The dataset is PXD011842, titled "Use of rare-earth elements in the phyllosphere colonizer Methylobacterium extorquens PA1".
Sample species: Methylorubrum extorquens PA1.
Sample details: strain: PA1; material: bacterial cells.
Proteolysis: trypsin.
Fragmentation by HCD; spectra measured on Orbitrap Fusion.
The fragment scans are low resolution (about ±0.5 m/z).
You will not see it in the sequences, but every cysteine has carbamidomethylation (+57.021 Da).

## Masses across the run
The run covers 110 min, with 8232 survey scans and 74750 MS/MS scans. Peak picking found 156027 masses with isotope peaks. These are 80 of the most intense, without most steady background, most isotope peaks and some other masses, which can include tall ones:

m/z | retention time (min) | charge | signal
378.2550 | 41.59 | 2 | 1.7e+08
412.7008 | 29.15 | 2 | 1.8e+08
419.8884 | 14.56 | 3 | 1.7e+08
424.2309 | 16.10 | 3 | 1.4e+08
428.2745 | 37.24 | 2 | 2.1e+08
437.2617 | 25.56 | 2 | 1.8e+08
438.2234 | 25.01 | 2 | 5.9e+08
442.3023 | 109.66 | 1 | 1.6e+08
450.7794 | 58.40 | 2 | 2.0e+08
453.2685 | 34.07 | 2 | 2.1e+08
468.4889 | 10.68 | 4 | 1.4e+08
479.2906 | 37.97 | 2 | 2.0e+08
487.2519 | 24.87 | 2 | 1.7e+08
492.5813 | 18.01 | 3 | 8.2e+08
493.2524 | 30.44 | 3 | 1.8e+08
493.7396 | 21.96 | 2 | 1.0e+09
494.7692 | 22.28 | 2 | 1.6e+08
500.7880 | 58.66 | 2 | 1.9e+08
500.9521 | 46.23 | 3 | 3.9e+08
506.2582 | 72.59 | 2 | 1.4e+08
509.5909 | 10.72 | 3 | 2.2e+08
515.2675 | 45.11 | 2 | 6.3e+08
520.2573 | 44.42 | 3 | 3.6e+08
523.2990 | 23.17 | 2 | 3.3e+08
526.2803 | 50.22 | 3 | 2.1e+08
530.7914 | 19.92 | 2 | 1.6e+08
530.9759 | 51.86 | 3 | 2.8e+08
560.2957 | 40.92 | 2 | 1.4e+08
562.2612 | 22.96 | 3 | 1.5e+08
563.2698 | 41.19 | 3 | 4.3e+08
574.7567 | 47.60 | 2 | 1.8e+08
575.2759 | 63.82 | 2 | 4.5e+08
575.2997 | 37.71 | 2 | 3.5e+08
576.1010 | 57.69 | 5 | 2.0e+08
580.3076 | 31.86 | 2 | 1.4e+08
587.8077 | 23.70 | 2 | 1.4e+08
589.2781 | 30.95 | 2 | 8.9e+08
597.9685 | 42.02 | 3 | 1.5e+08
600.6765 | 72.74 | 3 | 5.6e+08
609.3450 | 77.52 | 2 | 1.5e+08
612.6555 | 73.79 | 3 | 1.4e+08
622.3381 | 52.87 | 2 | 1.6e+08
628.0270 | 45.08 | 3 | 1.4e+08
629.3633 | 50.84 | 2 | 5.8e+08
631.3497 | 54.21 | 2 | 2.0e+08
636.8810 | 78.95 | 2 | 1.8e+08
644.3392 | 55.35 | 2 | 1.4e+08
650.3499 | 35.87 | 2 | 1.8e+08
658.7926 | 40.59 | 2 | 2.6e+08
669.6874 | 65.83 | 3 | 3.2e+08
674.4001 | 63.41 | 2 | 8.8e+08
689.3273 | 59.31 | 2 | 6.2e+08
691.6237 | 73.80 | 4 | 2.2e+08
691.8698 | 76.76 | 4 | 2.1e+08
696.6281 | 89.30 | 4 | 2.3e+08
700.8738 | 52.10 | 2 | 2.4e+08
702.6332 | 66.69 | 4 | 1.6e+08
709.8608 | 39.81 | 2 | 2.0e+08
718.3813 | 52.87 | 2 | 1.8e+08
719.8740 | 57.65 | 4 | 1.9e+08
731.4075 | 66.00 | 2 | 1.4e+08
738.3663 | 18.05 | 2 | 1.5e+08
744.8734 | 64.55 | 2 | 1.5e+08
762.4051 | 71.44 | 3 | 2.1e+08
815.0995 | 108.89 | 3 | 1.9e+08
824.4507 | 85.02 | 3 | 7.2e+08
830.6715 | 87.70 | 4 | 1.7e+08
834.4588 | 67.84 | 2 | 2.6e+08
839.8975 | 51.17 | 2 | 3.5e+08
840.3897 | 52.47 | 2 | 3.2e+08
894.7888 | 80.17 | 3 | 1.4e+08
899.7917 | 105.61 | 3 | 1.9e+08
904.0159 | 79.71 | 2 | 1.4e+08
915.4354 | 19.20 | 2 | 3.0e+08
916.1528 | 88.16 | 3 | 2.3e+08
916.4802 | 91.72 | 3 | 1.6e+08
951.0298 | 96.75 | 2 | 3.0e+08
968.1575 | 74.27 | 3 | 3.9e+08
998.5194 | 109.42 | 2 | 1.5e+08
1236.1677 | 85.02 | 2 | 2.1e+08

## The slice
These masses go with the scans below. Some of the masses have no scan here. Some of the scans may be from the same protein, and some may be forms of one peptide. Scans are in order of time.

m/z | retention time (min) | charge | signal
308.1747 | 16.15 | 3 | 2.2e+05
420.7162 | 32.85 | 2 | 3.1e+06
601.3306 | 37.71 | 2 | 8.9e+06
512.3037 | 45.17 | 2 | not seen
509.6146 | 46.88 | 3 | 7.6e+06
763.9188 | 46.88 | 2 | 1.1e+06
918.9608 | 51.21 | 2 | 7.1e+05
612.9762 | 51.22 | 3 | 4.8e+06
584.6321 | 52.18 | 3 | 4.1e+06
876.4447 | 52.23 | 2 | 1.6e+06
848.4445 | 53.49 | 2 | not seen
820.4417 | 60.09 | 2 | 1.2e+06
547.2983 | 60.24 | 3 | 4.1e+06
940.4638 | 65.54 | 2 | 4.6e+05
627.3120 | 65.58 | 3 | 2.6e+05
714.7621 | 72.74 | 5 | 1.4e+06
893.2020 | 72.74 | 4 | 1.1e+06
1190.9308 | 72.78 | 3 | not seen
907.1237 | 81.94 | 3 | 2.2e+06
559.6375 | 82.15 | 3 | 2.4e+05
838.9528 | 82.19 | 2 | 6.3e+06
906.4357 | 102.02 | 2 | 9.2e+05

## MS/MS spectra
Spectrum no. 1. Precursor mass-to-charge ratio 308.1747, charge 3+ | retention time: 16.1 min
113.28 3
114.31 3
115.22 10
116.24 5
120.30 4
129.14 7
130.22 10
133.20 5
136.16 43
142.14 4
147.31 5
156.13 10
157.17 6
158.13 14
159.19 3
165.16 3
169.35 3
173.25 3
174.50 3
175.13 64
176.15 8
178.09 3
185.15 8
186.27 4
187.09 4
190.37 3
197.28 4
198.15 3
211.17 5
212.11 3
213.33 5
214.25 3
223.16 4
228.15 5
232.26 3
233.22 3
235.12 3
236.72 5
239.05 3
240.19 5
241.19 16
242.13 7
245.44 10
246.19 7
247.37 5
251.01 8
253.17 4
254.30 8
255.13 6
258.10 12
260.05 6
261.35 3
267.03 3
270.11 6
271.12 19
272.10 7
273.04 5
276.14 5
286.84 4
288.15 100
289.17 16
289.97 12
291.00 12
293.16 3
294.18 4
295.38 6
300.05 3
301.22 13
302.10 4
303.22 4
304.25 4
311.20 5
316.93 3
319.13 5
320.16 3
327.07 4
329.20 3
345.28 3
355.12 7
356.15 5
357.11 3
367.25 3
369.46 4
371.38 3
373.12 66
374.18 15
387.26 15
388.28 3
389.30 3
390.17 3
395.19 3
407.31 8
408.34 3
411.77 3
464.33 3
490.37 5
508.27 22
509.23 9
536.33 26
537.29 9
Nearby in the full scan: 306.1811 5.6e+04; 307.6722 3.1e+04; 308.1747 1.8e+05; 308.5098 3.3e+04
Peptide matches:
  TRDYVIR	fairly high, 95%
Source protein: Outer membrane protein assembly factor BamA (bamA, B7KZG8, Methylorubrum extorquens)
Interpreted peaks:
  136.16 immonium Y
  175.13 y1
  258.10 b2
  271.12 y2-NH3
  288.15 y2
  373.12 b3
  374.18 b3+i
  387.26 y3
  388.28 y3+i
  536.33 b4
  537.29 b4+i

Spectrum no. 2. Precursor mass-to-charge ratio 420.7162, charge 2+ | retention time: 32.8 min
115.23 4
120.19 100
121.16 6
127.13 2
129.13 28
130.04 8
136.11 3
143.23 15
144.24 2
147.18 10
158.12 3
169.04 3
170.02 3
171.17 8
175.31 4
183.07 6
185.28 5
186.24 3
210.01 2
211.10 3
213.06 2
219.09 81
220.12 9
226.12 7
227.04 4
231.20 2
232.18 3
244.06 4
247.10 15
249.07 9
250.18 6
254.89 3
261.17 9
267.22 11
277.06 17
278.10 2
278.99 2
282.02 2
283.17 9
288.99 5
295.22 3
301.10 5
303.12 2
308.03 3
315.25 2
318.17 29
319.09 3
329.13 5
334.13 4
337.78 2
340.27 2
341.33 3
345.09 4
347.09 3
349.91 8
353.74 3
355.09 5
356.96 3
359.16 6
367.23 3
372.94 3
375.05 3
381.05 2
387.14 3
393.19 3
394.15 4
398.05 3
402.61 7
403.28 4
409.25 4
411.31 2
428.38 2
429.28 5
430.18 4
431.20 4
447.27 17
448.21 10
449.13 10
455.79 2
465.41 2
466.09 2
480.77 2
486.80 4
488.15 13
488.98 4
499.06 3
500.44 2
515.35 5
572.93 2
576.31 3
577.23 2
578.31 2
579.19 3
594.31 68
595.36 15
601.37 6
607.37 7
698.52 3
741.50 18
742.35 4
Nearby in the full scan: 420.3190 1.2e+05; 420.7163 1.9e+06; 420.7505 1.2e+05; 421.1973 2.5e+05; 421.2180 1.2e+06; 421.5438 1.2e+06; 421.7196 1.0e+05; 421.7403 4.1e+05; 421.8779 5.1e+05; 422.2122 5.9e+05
Peptide matches:
  VFFEGNK	high, 99%
Source protein: Outer membrane protein assembly factor BamA (bamA, B7KZG8, Methylorubrum extorquens)
Interpreted peaks:
  120.19 immonium F
  129.13 y1-H2O
  147.18 y1
  219.09 a2
  247.10 b2
  261.17 y2
  318.17 y3
  394.15 b3
  429.28 y4-H2O
  447.27 y4
  576.31 y5-H2O
  594.31 y5
  595.36 y5+i
  741.50 y6
  742.35 y6+i

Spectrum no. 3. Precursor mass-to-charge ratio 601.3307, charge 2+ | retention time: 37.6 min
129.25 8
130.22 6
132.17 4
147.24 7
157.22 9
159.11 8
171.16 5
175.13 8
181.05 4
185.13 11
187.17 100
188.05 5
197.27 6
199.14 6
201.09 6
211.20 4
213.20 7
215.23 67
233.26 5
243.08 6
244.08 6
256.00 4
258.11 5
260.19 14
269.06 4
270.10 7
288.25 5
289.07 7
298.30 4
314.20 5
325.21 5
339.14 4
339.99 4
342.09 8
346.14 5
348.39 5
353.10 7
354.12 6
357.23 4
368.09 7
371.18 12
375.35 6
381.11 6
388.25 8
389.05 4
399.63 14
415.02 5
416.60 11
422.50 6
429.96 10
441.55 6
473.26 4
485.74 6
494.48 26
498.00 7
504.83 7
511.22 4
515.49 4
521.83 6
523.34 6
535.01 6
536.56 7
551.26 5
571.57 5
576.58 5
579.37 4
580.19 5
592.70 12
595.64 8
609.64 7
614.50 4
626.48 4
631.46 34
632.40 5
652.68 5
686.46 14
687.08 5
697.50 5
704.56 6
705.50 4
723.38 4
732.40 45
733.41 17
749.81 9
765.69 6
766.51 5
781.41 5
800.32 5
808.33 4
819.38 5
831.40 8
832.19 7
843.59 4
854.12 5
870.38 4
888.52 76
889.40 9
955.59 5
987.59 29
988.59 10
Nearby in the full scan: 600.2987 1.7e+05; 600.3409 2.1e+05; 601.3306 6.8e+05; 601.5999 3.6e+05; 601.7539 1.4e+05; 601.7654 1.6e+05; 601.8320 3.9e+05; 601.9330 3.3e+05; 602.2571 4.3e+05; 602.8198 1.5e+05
Peptide matches:
  TLVGVTNEVNR	high, 99%
Source protein: Outer membrane protein assembly factor BamA (bamA, B7KZG8, Methylorubrum extorquens)
Interpreted peaks:
  157.22 y1-H2O
  175.13 y1
  187.17 a2
  197.27 b2-H2O
  215.23 b2
  314.20 b3
  371.18 b4
  388.25 y3
  416.60 y7²⁺
  494.48 y9²⁺
  592.70 prec-H2O²⁺
  631.46 y5
  632.40 y5+i
  732.40 y6
  733.41 y6+i
  831.40 y7
  888.52 y8
  889.40 y8+i
  987.59 y9
  988.59 y9+i

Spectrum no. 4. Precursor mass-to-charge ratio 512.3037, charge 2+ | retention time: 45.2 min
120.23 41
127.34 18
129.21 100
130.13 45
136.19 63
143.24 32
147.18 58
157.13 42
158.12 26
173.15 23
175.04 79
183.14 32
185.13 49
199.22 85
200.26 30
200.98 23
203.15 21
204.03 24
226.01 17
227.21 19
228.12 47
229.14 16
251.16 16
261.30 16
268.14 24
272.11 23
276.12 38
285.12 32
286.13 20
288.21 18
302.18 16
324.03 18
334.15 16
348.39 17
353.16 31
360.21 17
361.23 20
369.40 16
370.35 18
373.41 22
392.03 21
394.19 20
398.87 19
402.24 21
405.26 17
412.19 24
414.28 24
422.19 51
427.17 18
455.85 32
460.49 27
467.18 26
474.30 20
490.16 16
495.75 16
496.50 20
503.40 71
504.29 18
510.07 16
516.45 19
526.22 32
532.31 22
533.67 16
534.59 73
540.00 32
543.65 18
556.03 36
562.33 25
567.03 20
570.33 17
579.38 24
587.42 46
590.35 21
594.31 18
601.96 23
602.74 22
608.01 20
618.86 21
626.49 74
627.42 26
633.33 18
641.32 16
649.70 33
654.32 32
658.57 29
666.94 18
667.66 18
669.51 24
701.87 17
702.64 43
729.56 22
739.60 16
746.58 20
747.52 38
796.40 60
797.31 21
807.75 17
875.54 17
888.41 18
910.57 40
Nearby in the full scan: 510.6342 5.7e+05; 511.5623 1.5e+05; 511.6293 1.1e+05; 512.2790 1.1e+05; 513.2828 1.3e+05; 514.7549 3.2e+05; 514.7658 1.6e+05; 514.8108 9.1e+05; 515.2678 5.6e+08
Peptide matches:
  LNGLGFFKK	medium, 80%
  none of these	very low, 20%
Source protein: Outer membrane protein assembly factor BamA (bamA, B7KZG8, Methylorubrum extorquens), if the peptide is right
Interpreted peaks:
  120.23 immonium F
  129.21 y1-H2O
  147.18 y1
  228.12 b2
  268.14 b3-NH3
  285.12 b3
  422.19 y3
  455.85 y8²⁺
  503.40 prec-H2O²⁺
  626.49 y5
  627.42 y5+i
  739.60 y6
  796.40 y7
  797.31 y7+i
  910.57 y8

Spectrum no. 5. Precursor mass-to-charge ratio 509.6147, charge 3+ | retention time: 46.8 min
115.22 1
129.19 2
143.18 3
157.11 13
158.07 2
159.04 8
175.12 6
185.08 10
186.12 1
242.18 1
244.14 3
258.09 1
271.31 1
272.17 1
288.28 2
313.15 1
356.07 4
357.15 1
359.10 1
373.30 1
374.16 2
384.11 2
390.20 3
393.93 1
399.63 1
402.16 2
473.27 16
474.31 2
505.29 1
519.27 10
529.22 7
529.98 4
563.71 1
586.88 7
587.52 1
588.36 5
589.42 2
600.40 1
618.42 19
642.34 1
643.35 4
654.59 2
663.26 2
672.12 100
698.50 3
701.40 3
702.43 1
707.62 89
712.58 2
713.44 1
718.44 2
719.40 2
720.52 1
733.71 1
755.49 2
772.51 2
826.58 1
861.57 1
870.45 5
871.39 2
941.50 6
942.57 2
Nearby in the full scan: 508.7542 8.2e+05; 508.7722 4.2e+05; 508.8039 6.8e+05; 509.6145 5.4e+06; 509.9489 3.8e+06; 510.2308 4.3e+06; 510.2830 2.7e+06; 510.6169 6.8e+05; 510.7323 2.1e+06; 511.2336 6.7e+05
Peptide matches:
  IAGIDREALDGQIR	high, 99%
Source protein: Outer membrane protein assembly factor BamA (bamA, B7KZG8, Methylorubrum extorquens)
Interpreted peaks:
  157.11 a2 or y1-H2O
  175.12 y1
  185.08 b2
  288.28 y2
  473.27 y4
  474.31 y4+i
  519.27 b10-NH3²⁺ or b10-H2O²⁺
  529.22 y9²⁺
  586.88 y10²⁺
  588.36 y5
  589.42 y5+i
  643.35 y11²⁺
  672.12 y12²⁺
  698.50 y13-H2O²⁺
  701.40 y6
  702.43 y6+i
  707.62 y13²⁺

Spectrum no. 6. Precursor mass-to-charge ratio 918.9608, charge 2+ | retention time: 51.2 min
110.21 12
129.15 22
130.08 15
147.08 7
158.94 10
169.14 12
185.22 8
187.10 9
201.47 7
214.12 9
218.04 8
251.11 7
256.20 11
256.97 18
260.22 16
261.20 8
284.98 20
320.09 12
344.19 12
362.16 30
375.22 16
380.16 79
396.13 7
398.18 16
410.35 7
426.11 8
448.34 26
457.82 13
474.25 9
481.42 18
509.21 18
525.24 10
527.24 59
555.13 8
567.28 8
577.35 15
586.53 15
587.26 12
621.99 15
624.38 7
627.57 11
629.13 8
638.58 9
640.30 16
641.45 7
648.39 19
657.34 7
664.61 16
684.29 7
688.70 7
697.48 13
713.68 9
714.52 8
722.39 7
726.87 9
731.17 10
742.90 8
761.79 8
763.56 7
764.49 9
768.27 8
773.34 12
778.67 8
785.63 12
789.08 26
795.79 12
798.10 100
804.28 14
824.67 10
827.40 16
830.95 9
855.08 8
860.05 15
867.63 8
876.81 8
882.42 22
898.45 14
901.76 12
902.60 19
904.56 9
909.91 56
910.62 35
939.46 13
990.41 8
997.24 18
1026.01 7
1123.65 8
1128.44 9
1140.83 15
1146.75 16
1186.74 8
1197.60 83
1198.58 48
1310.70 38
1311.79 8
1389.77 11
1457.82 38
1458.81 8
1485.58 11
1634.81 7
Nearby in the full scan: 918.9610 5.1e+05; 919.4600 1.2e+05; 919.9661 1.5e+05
Peptide matches:
  EIHFIGNQAYSESTLK	high, 99%
Source protein: Outer membrane protein assembly factor BamA (bamA, B7KZG8, Methylorubrum extorquens)
Interpreted peaks:
  110.21 immonium H
  129.15 y1-H2O
  147.08 y1
  260.22 y2
  344.19 y3-NH3
  362.16 b3-H2O
  380.16 b3
  448.34 y4
  509.21 b4-H2O
  527.24 b4
  577.35 y5
  640.30 b5
  641.45 b5+i
  664.61 y6
  697.48 b6
  798.10 y14²⁺
  827.40 y7
  898.45 y8
  909.91 prec-H2O²⁺
  939.46 b8
  1123.65 y10-NH3
  1140.83 y10
  1197.60 y11
  1198.58 y11+i
  1310.70 y12
  1311.79 y12+i
  1389.77 b12
  1457.82 y13
  1458.81 y13+i

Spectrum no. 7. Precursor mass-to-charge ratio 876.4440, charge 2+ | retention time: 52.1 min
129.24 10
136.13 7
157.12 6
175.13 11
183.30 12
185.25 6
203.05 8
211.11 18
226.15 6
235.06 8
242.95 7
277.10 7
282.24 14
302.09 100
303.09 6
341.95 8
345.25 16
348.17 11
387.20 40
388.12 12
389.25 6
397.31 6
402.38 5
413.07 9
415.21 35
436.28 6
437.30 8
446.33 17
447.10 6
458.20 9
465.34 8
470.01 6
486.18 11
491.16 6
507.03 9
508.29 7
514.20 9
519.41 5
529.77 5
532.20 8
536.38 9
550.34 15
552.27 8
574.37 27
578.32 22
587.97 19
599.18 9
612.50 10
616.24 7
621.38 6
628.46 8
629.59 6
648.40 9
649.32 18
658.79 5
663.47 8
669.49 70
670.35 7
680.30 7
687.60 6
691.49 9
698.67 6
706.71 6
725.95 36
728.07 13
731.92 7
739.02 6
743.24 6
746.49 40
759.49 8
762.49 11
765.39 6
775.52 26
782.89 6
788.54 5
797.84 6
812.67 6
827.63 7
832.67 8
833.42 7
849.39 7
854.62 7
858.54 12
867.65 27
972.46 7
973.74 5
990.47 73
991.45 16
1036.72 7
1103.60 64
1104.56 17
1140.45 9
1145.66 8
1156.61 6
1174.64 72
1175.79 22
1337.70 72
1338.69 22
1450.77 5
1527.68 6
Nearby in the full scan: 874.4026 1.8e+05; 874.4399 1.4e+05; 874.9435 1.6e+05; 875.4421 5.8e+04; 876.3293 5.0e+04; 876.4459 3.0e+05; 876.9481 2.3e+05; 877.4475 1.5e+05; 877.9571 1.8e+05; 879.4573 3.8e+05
Peptide matches:
  SDVIYAIDEGDKTGIR	high, 99%
Source protein: Outer membrane protein assembly factor BamA (bamA, B7KZG8, Methylorubrum extorquens)
Interpreted peaks:
  136.13 immonium Y
  157.12 y1-H2O
  175.13 y1 or a2
  203.05 b2
  302.09 b3
  345.25 y3
  387.20 a4
  397.31 b4-H2O
  415.21 b4
  446.33 y4
  550.34 a5
  552.27 y10²⁺
  574.37 y5
  578.32 b5
  587.97 y11²⁺
  621.38 a6
  649.32 b6
  669.49 y12²⁺
  725.95 y13²⁺
  746.49 y7
  762.49 b7
  775.52 y14²⁺
  858.54 y8-NH3
  867.65 prec-H2O²⁺
  972.46 y9-H2O
  990.47 y9
  991.45 y9+i
  1103.60 y10
  1104.56 y10+i
  1156.61 y11-H2O
  1174.64 y11
  1175.79 y11+i
  1337.70 y12
  1338.69 y12+i
  1450.77 y13

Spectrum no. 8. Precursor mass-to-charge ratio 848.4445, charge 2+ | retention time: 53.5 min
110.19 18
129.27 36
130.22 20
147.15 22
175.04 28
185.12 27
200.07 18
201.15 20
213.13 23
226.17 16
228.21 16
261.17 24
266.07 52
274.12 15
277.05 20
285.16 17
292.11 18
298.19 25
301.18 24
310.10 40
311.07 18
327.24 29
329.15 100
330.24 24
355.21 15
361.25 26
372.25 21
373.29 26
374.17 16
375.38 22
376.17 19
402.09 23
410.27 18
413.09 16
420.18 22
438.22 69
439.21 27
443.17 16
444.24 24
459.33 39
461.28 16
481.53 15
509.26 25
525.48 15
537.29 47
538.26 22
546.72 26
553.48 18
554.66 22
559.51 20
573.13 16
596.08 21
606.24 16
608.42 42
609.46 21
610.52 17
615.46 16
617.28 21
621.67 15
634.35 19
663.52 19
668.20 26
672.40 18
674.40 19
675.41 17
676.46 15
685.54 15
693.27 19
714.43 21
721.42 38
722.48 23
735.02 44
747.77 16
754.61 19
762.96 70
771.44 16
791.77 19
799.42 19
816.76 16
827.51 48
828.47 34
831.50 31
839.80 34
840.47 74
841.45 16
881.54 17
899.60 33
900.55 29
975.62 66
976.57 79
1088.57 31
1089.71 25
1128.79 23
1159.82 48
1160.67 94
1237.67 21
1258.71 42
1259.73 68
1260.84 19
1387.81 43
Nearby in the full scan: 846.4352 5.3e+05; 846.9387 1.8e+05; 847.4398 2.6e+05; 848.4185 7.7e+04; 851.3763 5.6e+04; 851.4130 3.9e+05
Peptide matches:
  ATHQVALGFVVEDGPR	high, 99%
Source protein: Outer membrane protein assembly factor BamA (bamA, B7KZG8, Methylorubrum extorquens)
Interpreted peaks:
  110.19 immonium H
  175.04 y1
  292.11 b3-H2O
  310.10 b3
  329.15 y3
  410.27 a4
  420.18 b4-H2O
  438.22 b4
  439.21 b4+i
  444.24 y4
  509.26 a5
  537.29 b5
  538.26 b5+i
  608.42 b6
  609.46 b6+i
  672.40 y6
  721.42 b7
  722.48 b7+i
  771.44 y7
  839.80 prec-H2O²⁺
  975.62 y9
  1088.57 y10
  1089.71 y10+i
  1159.82 y11
  1258.71 y12

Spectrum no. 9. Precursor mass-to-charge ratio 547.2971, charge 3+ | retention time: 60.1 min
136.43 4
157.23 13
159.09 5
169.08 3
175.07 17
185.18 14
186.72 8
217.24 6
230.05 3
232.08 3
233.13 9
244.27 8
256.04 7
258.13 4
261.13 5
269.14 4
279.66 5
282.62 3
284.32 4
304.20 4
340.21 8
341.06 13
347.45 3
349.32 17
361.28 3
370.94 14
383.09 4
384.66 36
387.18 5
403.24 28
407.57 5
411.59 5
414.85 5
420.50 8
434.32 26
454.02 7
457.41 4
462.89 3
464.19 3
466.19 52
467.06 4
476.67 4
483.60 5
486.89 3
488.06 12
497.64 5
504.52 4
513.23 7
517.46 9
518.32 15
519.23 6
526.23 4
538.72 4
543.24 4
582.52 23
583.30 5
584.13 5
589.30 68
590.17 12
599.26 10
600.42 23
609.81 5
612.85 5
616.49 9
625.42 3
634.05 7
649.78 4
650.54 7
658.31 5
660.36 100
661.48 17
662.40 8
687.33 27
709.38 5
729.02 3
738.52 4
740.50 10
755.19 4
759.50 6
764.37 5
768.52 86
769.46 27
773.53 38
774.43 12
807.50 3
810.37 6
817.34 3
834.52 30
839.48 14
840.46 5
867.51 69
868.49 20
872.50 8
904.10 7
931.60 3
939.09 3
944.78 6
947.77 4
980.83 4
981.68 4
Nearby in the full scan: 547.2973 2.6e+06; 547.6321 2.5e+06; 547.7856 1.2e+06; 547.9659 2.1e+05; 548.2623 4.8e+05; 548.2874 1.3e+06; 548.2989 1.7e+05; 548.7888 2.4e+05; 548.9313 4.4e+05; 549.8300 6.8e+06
Peptide matches:
  DRGALSPAVIAADVER	high, 99%
Source protein: Outer membrane protein assembly factor BamA (bamA, B7KZG8, Methylorubrum extorquens)
Interpreted peaks:
  157.23 y1-H2O
  175.07 y1
  244.27 a2
  304.20 y2
  349.32 b7²⁺
  384.66 b8²⁺
  403.24 y3
  434.32 b9²⁺
  513.23 b5
  517.46 b11-H2O²⁺
  518.32 y4
  519.23 y4+i
  589.30 y5
  590.17 y5+i
  600.42 b6
  660.36 y6
  661.48 y6+i
  768.52 b8
  769.46 b8+i
  773.53 y7
  774.43 y7+i
  867.51 b9
  868.49 b9+i
  872.50 y8

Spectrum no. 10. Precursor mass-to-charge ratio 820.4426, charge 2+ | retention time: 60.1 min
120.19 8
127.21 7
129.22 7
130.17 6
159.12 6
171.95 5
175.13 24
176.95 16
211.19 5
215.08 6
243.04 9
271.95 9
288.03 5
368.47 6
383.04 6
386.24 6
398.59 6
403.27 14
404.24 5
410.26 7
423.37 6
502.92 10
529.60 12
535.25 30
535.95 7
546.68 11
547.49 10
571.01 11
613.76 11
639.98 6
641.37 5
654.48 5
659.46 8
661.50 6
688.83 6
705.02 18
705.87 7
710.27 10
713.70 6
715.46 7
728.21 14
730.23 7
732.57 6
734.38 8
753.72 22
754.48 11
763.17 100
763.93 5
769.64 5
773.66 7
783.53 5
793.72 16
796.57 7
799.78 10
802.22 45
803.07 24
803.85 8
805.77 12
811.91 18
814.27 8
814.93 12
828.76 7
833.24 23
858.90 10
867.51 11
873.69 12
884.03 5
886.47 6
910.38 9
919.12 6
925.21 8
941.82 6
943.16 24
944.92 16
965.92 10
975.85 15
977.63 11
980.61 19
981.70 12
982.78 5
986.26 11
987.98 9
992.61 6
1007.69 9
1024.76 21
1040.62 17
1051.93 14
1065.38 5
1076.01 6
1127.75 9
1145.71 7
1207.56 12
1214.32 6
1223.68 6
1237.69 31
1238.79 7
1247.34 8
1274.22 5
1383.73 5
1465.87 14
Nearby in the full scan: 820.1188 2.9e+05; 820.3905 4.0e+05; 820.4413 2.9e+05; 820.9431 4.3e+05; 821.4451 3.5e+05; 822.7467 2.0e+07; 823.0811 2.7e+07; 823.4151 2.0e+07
The same neutral mass as scan 9, in a different charge state and at about the same time. Shared peaks include scan 9's b9, y1 and y3.
Peptide matches:
  DRGALSPAVIAADVER	high, 99%
Source protein: Outer membrane protein assembly factor BamA (bamA, B7KZG8, Methylorubrum extorquens)
Interpreted peaks:
  175.13 y1
  386.24 y3-NH3
  403.27 y3
  404.24 y3+i
  763.17 y15²⁺
  867.51 b9
  980.61 b10
  981.70 b10+i
  1040.62 y10
  1127.75 y11
  1223.68 y12-NH3
  1237.69 b13
  1238.79 b13+i
  1465.87 b15

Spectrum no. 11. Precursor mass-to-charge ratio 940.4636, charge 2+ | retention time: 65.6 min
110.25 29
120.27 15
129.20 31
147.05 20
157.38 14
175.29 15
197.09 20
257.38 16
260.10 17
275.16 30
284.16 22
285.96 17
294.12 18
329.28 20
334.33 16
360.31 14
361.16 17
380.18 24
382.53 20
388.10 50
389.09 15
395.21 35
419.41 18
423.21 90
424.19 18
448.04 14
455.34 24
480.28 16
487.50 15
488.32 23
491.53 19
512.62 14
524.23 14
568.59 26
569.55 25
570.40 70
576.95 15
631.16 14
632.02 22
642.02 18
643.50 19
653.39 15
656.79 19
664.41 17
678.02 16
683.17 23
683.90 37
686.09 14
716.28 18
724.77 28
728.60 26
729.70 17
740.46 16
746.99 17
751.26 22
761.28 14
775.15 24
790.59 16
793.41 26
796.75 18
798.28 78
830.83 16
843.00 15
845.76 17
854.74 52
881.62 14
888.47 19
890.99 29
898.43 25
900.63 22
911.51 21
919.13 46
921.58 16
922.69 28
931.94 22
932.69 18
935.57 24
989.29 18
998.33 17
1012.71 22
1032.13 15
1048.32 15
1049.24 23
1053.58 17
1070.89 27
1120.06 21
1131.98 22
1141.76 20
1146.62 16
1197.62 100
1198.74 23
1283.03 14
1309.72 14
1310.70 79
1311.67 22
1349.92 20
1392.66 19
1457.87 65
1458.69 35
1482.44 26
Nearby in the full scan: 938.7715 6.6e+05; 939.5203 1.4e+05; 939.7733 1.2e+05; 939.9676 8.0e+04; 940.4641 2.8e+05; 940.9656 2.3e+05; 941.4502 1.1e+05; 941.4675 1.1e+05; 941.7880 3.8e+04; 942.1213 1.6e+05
Compared with scan 6, this peptide measures about 43.01 Da heavier. Recurring here: scan 6's y1, y2, y6, y8, y11, y12, y13 and y14²⁺. Moved by the same mass: scan 6's b3 to 423.21, b4 to 570.40, b6 to 740.46.
Peptide matches:
  [+43.0058]-EIHFIGNQAYSESTLK	fairly high, 85%
  none of these	very low, 15%
Source protein: Outer membrane protein assembly factor BamA (bamA, B7KZG8, Methylorubrum extorquens)
Interpreted peaks:
  110.25 immonium H
  120.27 immonium F
  129.20 y1-H2O
  147.05 y1
  260.10 y2
  361.16 y3
  395.21 a3
  423.21 b3
  424.19 b3+i
  570.40 b4
  664.41 y6
  740.46 b6
  798.28 y14²⁺
  854.74 y15²⁺ or b7
  898.43 y8
  1053.58 b9
  1197.62 y11
  1198.74 y11+i
  1310.70 y12
  1311.67 y12+i
  1457.87 y13
  1458.69 y13+i

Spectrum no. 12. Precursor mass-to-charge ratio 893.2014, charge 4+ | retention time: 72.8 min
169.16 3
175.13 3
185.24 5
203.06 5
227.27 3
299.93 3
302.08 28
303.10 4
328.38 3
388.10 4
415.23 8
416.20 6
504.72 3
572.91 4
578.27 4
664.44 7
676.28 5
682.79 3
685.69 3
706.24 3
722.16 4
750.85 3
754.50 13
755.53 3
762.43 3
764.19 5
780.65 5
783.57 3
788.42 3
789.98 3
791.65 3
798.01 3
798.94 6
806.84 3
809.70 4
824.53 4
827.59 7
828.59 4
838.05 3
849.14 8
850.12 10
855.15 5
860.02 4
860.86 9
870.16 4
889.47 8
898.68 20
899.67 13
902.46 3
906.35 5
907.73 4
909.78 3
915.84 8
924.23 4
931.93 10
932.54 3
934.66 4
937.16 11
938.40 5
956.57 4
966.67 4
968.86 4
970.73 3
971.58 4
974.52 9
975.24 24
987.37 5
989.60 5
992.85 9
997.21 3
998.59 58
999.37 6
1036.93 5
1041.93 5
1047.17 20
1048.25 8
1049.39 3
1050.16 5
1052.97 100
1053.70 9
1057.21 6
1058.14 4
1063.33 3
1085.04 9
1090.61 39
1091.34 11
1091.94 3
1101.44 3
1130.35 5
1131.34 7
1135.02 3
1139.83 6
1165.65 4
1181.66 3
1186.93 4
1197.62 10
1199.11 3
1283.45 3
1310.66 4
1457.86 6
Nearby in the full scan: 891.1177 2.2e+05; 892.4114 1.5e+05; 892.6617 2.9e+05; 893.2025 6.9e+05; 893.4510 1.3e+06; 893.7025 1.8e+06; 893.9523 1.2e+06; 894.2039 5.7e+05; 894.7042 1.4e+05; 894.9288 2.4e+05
Against scan 6, the neutral mass is about 1732.87 Da heavier. The peaks in common include scan 6's y6, y11, y12 and y13.
Peptide matches:
  SDVIYAIDEGDKTGIREIHFIGNQAYSESTLK	high, 99%
Source protein: Outer membrane protein assembly factor BamA (bamA, B7KZG8, Methylorubrum extorquens)
Interpreted peaks:
  175.13 a2
  203.06 b2
  302.08 b3
  415.23 b4
  578.27 b5
  664.44 y6
  754.50 b20³⁺
  762.43 b7
  849.14 b23³⁺
  898.68 y24³⁺ or y8
  931.93 b17²⁺
  937.16 y25³⁺
  974.52 y26³⁺
  997.21 y17²⁺
  998.59 y27³⁺ or b27³⁺
  1052.97 y28³⁺
  1053.70 y18²⁺
  1057.21 b19²⁺
  1090.61 y29³⁺
  1197.62 y11
  1310.66 y12
  1457.86 y13

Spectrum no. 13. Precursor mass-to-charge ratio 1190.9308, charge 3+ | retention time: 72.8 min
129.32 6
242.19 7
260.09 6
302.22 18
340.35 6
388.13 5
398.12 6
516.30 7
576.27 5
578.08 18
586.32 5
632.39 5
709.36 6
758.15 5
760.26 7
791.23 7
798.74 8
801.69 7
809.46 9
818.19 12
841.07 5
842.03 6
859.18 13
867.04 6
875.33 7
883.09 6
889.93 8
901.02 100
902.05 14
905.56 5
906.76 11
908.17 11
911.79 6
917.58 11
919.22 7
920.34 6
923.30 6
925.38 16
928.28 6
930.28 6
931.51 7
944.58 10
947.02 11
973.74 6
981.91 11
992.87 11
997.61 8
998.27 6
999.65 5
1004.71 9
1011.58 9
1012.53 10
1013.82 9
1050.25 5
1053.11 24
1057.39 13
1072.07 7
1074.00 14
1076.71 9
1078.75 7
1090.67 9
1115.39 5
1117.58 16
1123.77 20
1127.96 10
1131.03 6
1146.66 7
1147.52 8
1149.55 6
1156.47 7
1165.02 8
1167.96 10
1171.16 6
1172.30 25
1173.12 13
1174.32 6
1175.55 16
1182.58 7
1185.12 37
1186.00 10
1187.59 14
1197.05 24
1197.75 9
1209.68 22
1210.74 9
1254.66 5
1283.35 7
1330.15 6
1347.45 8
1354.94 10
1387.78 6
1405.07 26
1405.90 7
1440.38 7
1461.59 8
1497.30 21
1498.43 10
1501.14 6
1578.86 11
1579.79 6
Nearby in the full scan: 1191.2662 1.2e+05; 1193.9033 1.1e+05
Peptide matches:
  SDVIYAIDEGDKTGIREIHFIGN[+0.9840]QAYSESTLK	very low, 25%
  SDVIYAIDEGDKTGIREIHFIGNQ[+0.9840]AYSESTLK	very low, 10%
  none of these	medium, 65%
These differ only in where the modification sits.
Source protein: Outer membrane protein assembly factor BamA (bamA, B7KZG8, Methylorubrum extorquens), if the peptide is right
Interpreted peaks (first sequence):
  242.19 y2-H2O
  260.09 y2
  302.22 b3
  809.46 y7-H2O
  997.61 y17²⁺
  1053.11 y28³⁺
  1057.39 b19²⁺
  1090.67 y29³⁺
  1185.12 prec-H2O³⁺
  1187.59 b21²⁺
  1197.05 y21²⁺
  1254.66 y22²⁺
  1283.35 y23²⁺
  1405.07 y25²⁺
  1461.59 y26²⁺
  1497.30 y27²⁺
  1578.86 y28²⁺

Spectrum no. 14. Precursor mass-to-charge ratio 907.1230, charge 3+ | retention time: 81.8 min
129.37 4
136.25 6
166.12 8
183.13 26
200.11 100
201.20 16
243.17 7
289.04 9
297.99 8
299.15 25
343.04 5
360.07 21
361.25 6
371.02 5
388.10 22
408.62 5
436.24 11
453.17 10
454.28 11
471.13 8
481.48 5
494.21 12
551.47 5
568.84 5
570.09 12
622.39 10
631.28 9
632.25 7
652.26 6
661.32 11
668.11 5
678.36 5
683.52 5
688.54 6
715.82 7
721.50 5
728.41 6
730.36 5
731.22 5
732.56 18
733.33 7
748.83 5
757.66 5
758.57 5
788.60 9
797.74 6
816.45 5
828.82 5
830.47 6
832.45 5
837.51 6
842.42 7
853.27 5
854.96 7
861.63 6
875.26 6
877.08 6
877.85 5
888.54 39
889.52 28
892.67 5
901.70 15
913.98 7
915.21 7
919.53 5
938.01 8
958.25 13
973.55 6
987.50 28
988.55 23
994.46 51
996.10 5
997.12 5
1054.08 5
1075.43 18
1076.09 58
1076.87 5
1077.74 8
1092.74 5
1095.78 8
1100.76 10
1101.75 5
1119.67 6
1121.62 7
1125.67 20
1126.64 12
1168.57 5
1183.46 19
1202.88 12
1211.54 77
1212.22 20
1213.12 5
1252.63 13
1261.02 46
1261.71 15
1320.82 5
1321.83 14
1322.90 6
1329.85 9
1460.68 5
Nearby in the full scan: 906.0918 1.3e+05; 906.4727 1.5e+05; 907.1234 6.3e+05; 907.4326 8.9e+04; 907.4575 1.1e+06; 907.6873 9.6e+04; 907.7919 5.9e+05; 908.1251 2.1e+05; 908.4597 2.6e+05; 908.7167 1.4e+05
Relative to scan 3, this peptide measures about 1517.70 Da heavier. Shared peaks include that scan's y3, y5, y6, y8, y9 and y9²⁺.
Peptide matches:
  AQVGDVYNAEDVEKTLVGVTNEVNR	high, 99%
Source protein: Outer membrane protein assembly factor BamA (bamA, B7KZG8, Methylorubrum extorquens)
Interpreted peaks:
  183.13 b2-NH3
  200.11 b2
  289.04 y2
  299.15 b3
  388.10 y3
  453.17 b5-H2O
  454.28 b5-NH3
  471.13 b5
  494.21 y9²⁺
  570.09 b6
  622.39 b12-H2O²⁺
  631.28 y5
  732.56 y6
  888.54 y8
  889.52 y8+i
  901.70 y16²⁺
  987.50 y9
  994.46 b19²⁺ or y18²⁺
  1075.43 y19²⁺
  1100.76 y10
  1101.75 y10+i
  1211.54 y22²⁺
  1261.02 y23²⁺
  1261.71 b12
  1329.85 y12

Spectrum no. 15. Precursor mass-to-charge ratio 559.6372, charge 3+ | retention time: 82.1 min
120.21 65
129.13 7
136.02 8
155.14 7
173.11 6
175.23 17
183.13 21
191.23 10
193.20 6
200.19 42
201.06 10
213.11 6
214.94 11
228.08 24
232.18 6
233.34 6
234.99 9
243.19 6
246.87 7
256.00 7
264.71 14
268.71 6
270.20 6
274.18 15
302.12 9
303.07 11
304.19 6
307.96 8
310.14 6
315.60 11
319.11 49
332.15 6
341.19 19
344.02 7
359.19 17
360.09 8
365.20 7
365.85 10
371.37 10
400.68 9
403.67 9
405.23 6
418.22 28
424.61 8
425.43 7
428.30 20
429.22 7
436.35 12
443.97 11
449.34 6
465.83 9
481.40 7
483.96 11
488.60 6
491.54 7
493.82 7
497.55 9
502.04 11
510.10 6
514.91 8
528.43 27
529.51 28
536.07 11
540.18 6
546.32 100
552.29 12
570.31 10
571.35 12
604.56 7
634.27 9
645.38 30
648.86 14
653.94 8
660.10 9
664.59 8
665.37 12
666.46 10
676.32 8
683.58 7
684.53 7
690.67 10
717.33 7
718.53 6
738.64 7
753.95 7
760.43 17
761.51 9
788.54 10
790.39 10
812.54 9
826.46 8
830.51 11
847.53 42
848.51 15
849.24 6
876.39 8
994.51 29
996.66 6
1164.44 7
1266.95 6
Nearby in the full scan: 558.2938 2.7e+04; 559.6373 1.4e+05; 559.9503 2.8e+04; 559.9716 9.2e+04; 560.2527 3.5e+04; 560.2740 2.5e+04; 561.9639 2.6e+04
Peptide matches:
  NLLATGLFSDVQVSGR	high, 99%
Source protein: Outer membrane protein assembly factor BamA (bamA, B7KZG8, Methylorubrum extorquens)
Interpreted peaks:
  120.21 immonium F
  175.23 y1
  200.19 a2
  228.08 b2
  232.18 y2
  302.12 y3-NH3
  319.11 y3
  341.19 b3
  418.22 y4
  546.32 y5
  552.29 b6-H2O
  570.31 b6
  645.38 y6
  665.37 b7-H2O
  760.43 y7
  761.51 y7+i
  830.51 b8
  847.53 y8
  848.51 y8+i
  994.51 y9

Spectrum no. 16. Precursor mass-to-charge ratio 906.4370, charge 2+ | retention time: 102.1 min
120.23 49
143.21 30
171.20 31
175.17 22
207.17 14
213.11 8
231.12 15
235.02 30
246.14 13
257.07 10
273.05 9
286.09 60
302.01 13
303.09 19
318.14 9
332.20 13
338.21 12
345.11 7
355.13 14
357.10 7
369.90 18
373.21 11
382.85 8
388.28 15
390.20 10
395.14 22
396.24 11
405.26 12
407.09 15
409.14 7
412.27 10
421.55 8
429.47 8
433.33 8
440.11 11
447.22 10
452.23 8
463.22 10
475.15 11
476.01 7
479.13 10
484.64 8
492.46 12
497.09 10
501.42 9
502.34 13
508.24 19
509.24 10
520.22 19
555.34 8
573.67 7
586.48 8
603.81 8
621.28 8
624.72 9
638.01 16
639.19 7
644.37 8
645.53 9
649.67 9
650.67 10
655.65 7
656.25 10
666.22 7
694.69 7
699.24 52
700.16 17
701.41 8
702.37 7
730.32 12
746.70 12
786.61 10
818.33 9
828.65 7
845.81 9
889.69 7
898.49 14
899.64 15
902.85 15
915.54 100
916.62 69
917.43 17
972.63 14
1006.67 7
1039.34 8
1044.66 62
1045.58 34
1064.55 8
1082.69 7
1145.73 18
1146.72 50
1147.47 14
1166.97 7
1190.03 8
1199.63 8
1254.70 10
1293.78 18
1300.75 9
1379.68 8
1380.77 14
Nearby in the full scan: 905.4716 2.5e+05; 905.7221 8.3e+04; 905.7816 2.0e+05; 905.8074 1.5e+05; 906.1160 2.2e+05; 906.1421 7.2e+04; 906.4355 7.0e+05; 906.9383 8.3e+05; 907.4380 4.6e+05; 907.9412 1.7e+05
Peptide matches:
  GIDFSFTEPYFLGYR	high, 99%
Source protein: Outer membrane protein assembly factor BamA (bamA, B7KZG8, Methylorubrum extorquens)
Interpreted peaks:
  120.23 immonium F
  143.21 a2
  171.20 b2
  175.17 y1
  286.09 b3
  338.21 y2
  395.14 y3
  405.26 a4
  433.33 b4
  502.34 b5-H2O
  508.24 y4
  520.22 b5
  573.67 y9²⁺
  655.65 y5
  818.33 y6
  915.54 y7
  916.62 y7+i
  1044.66 y8
  1045.58 y8+i
  1145.73 y9
  1379.68 y11

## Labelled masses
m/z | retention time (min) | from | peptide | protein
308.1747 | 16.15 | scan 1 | TRDYVIR | bamA
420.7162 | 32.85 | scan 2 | VFFEGNK | bamA
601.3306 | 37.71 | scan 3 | TLVGVTNEVNR | bamA
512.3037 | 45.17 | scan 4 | LNGLGFFKK (uncertain) | bamA, if the peptide is right
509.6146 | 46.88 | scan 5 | IAGIDREALDGQIR | bamA
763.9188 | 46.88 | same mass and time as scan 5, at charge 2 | IAGIDREALDGQIR | bamA
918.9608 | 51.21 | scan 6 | EIHFIGNQAYSESTLK | bamA
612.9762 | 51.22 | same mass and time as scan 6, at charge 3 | EIHFIGNQAYSESTLK | bamA
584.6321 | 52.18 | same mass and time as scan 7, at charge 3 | SDVIYAIDEGDKTGIR | bamA
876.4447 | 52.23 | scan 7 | SDVIYAIDEGDKTGIR | bamA
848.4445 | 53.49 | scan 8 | ATHQVALGFVVEDGPR | bamA
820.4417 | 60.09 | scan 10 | DRGALSPAVIAADVER | bamA
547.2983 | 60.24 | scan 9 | DRGALSPAVIAADVER | bamA
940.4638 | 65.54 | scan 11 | [+43.0058]-EIHFIGNQAYSESTLK | bamA
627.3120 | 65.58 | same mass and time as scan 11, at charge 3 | [+43.0058]-EIHFIGNQAYSESTLK | bamA
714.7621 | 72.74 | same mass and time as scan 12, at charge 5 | SDVIYAIDEGDKTGIREIHFIGNQAYSESTLK | bamA
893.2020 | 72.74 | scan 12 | SDVIYAIDEGDKTGIREIHFIGNQAYSESTLK | bamA
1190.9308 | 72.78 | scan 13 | SDVIYAIDEGDKTGIREIHFIGN[+0.9840]QAYSESTLK (only a guess) | bamA, if the peptide is right
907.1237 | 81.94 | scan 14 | AQVGDVYNAEDVEKTLVGVTNEVNR | bamA
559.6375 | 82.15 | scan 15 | NLLATGLFSDVQVSGR | bamA
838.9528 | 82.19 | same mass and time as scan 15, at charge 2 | NLLATGLFSDVQVSGR | bamA
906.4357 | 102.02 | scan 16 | GIDFSFTEPYFLGYR | bamA

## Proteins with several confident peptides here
- Scans 1, 2, 3, 5, 6, 7, 8, 9, 10, 11, 12, 14, 15 and 16: 12 peptides of Outer membrane protein assembly factor BamA (bamA, B7KZG8, Methylorubrum extorquens). These scans cover residues 69-84, 101-107, 122-137, 164-195, 280-318, 335-350, 364-370 and 471-485 of its 854 residues. Scans 4 and 13 may belong here too.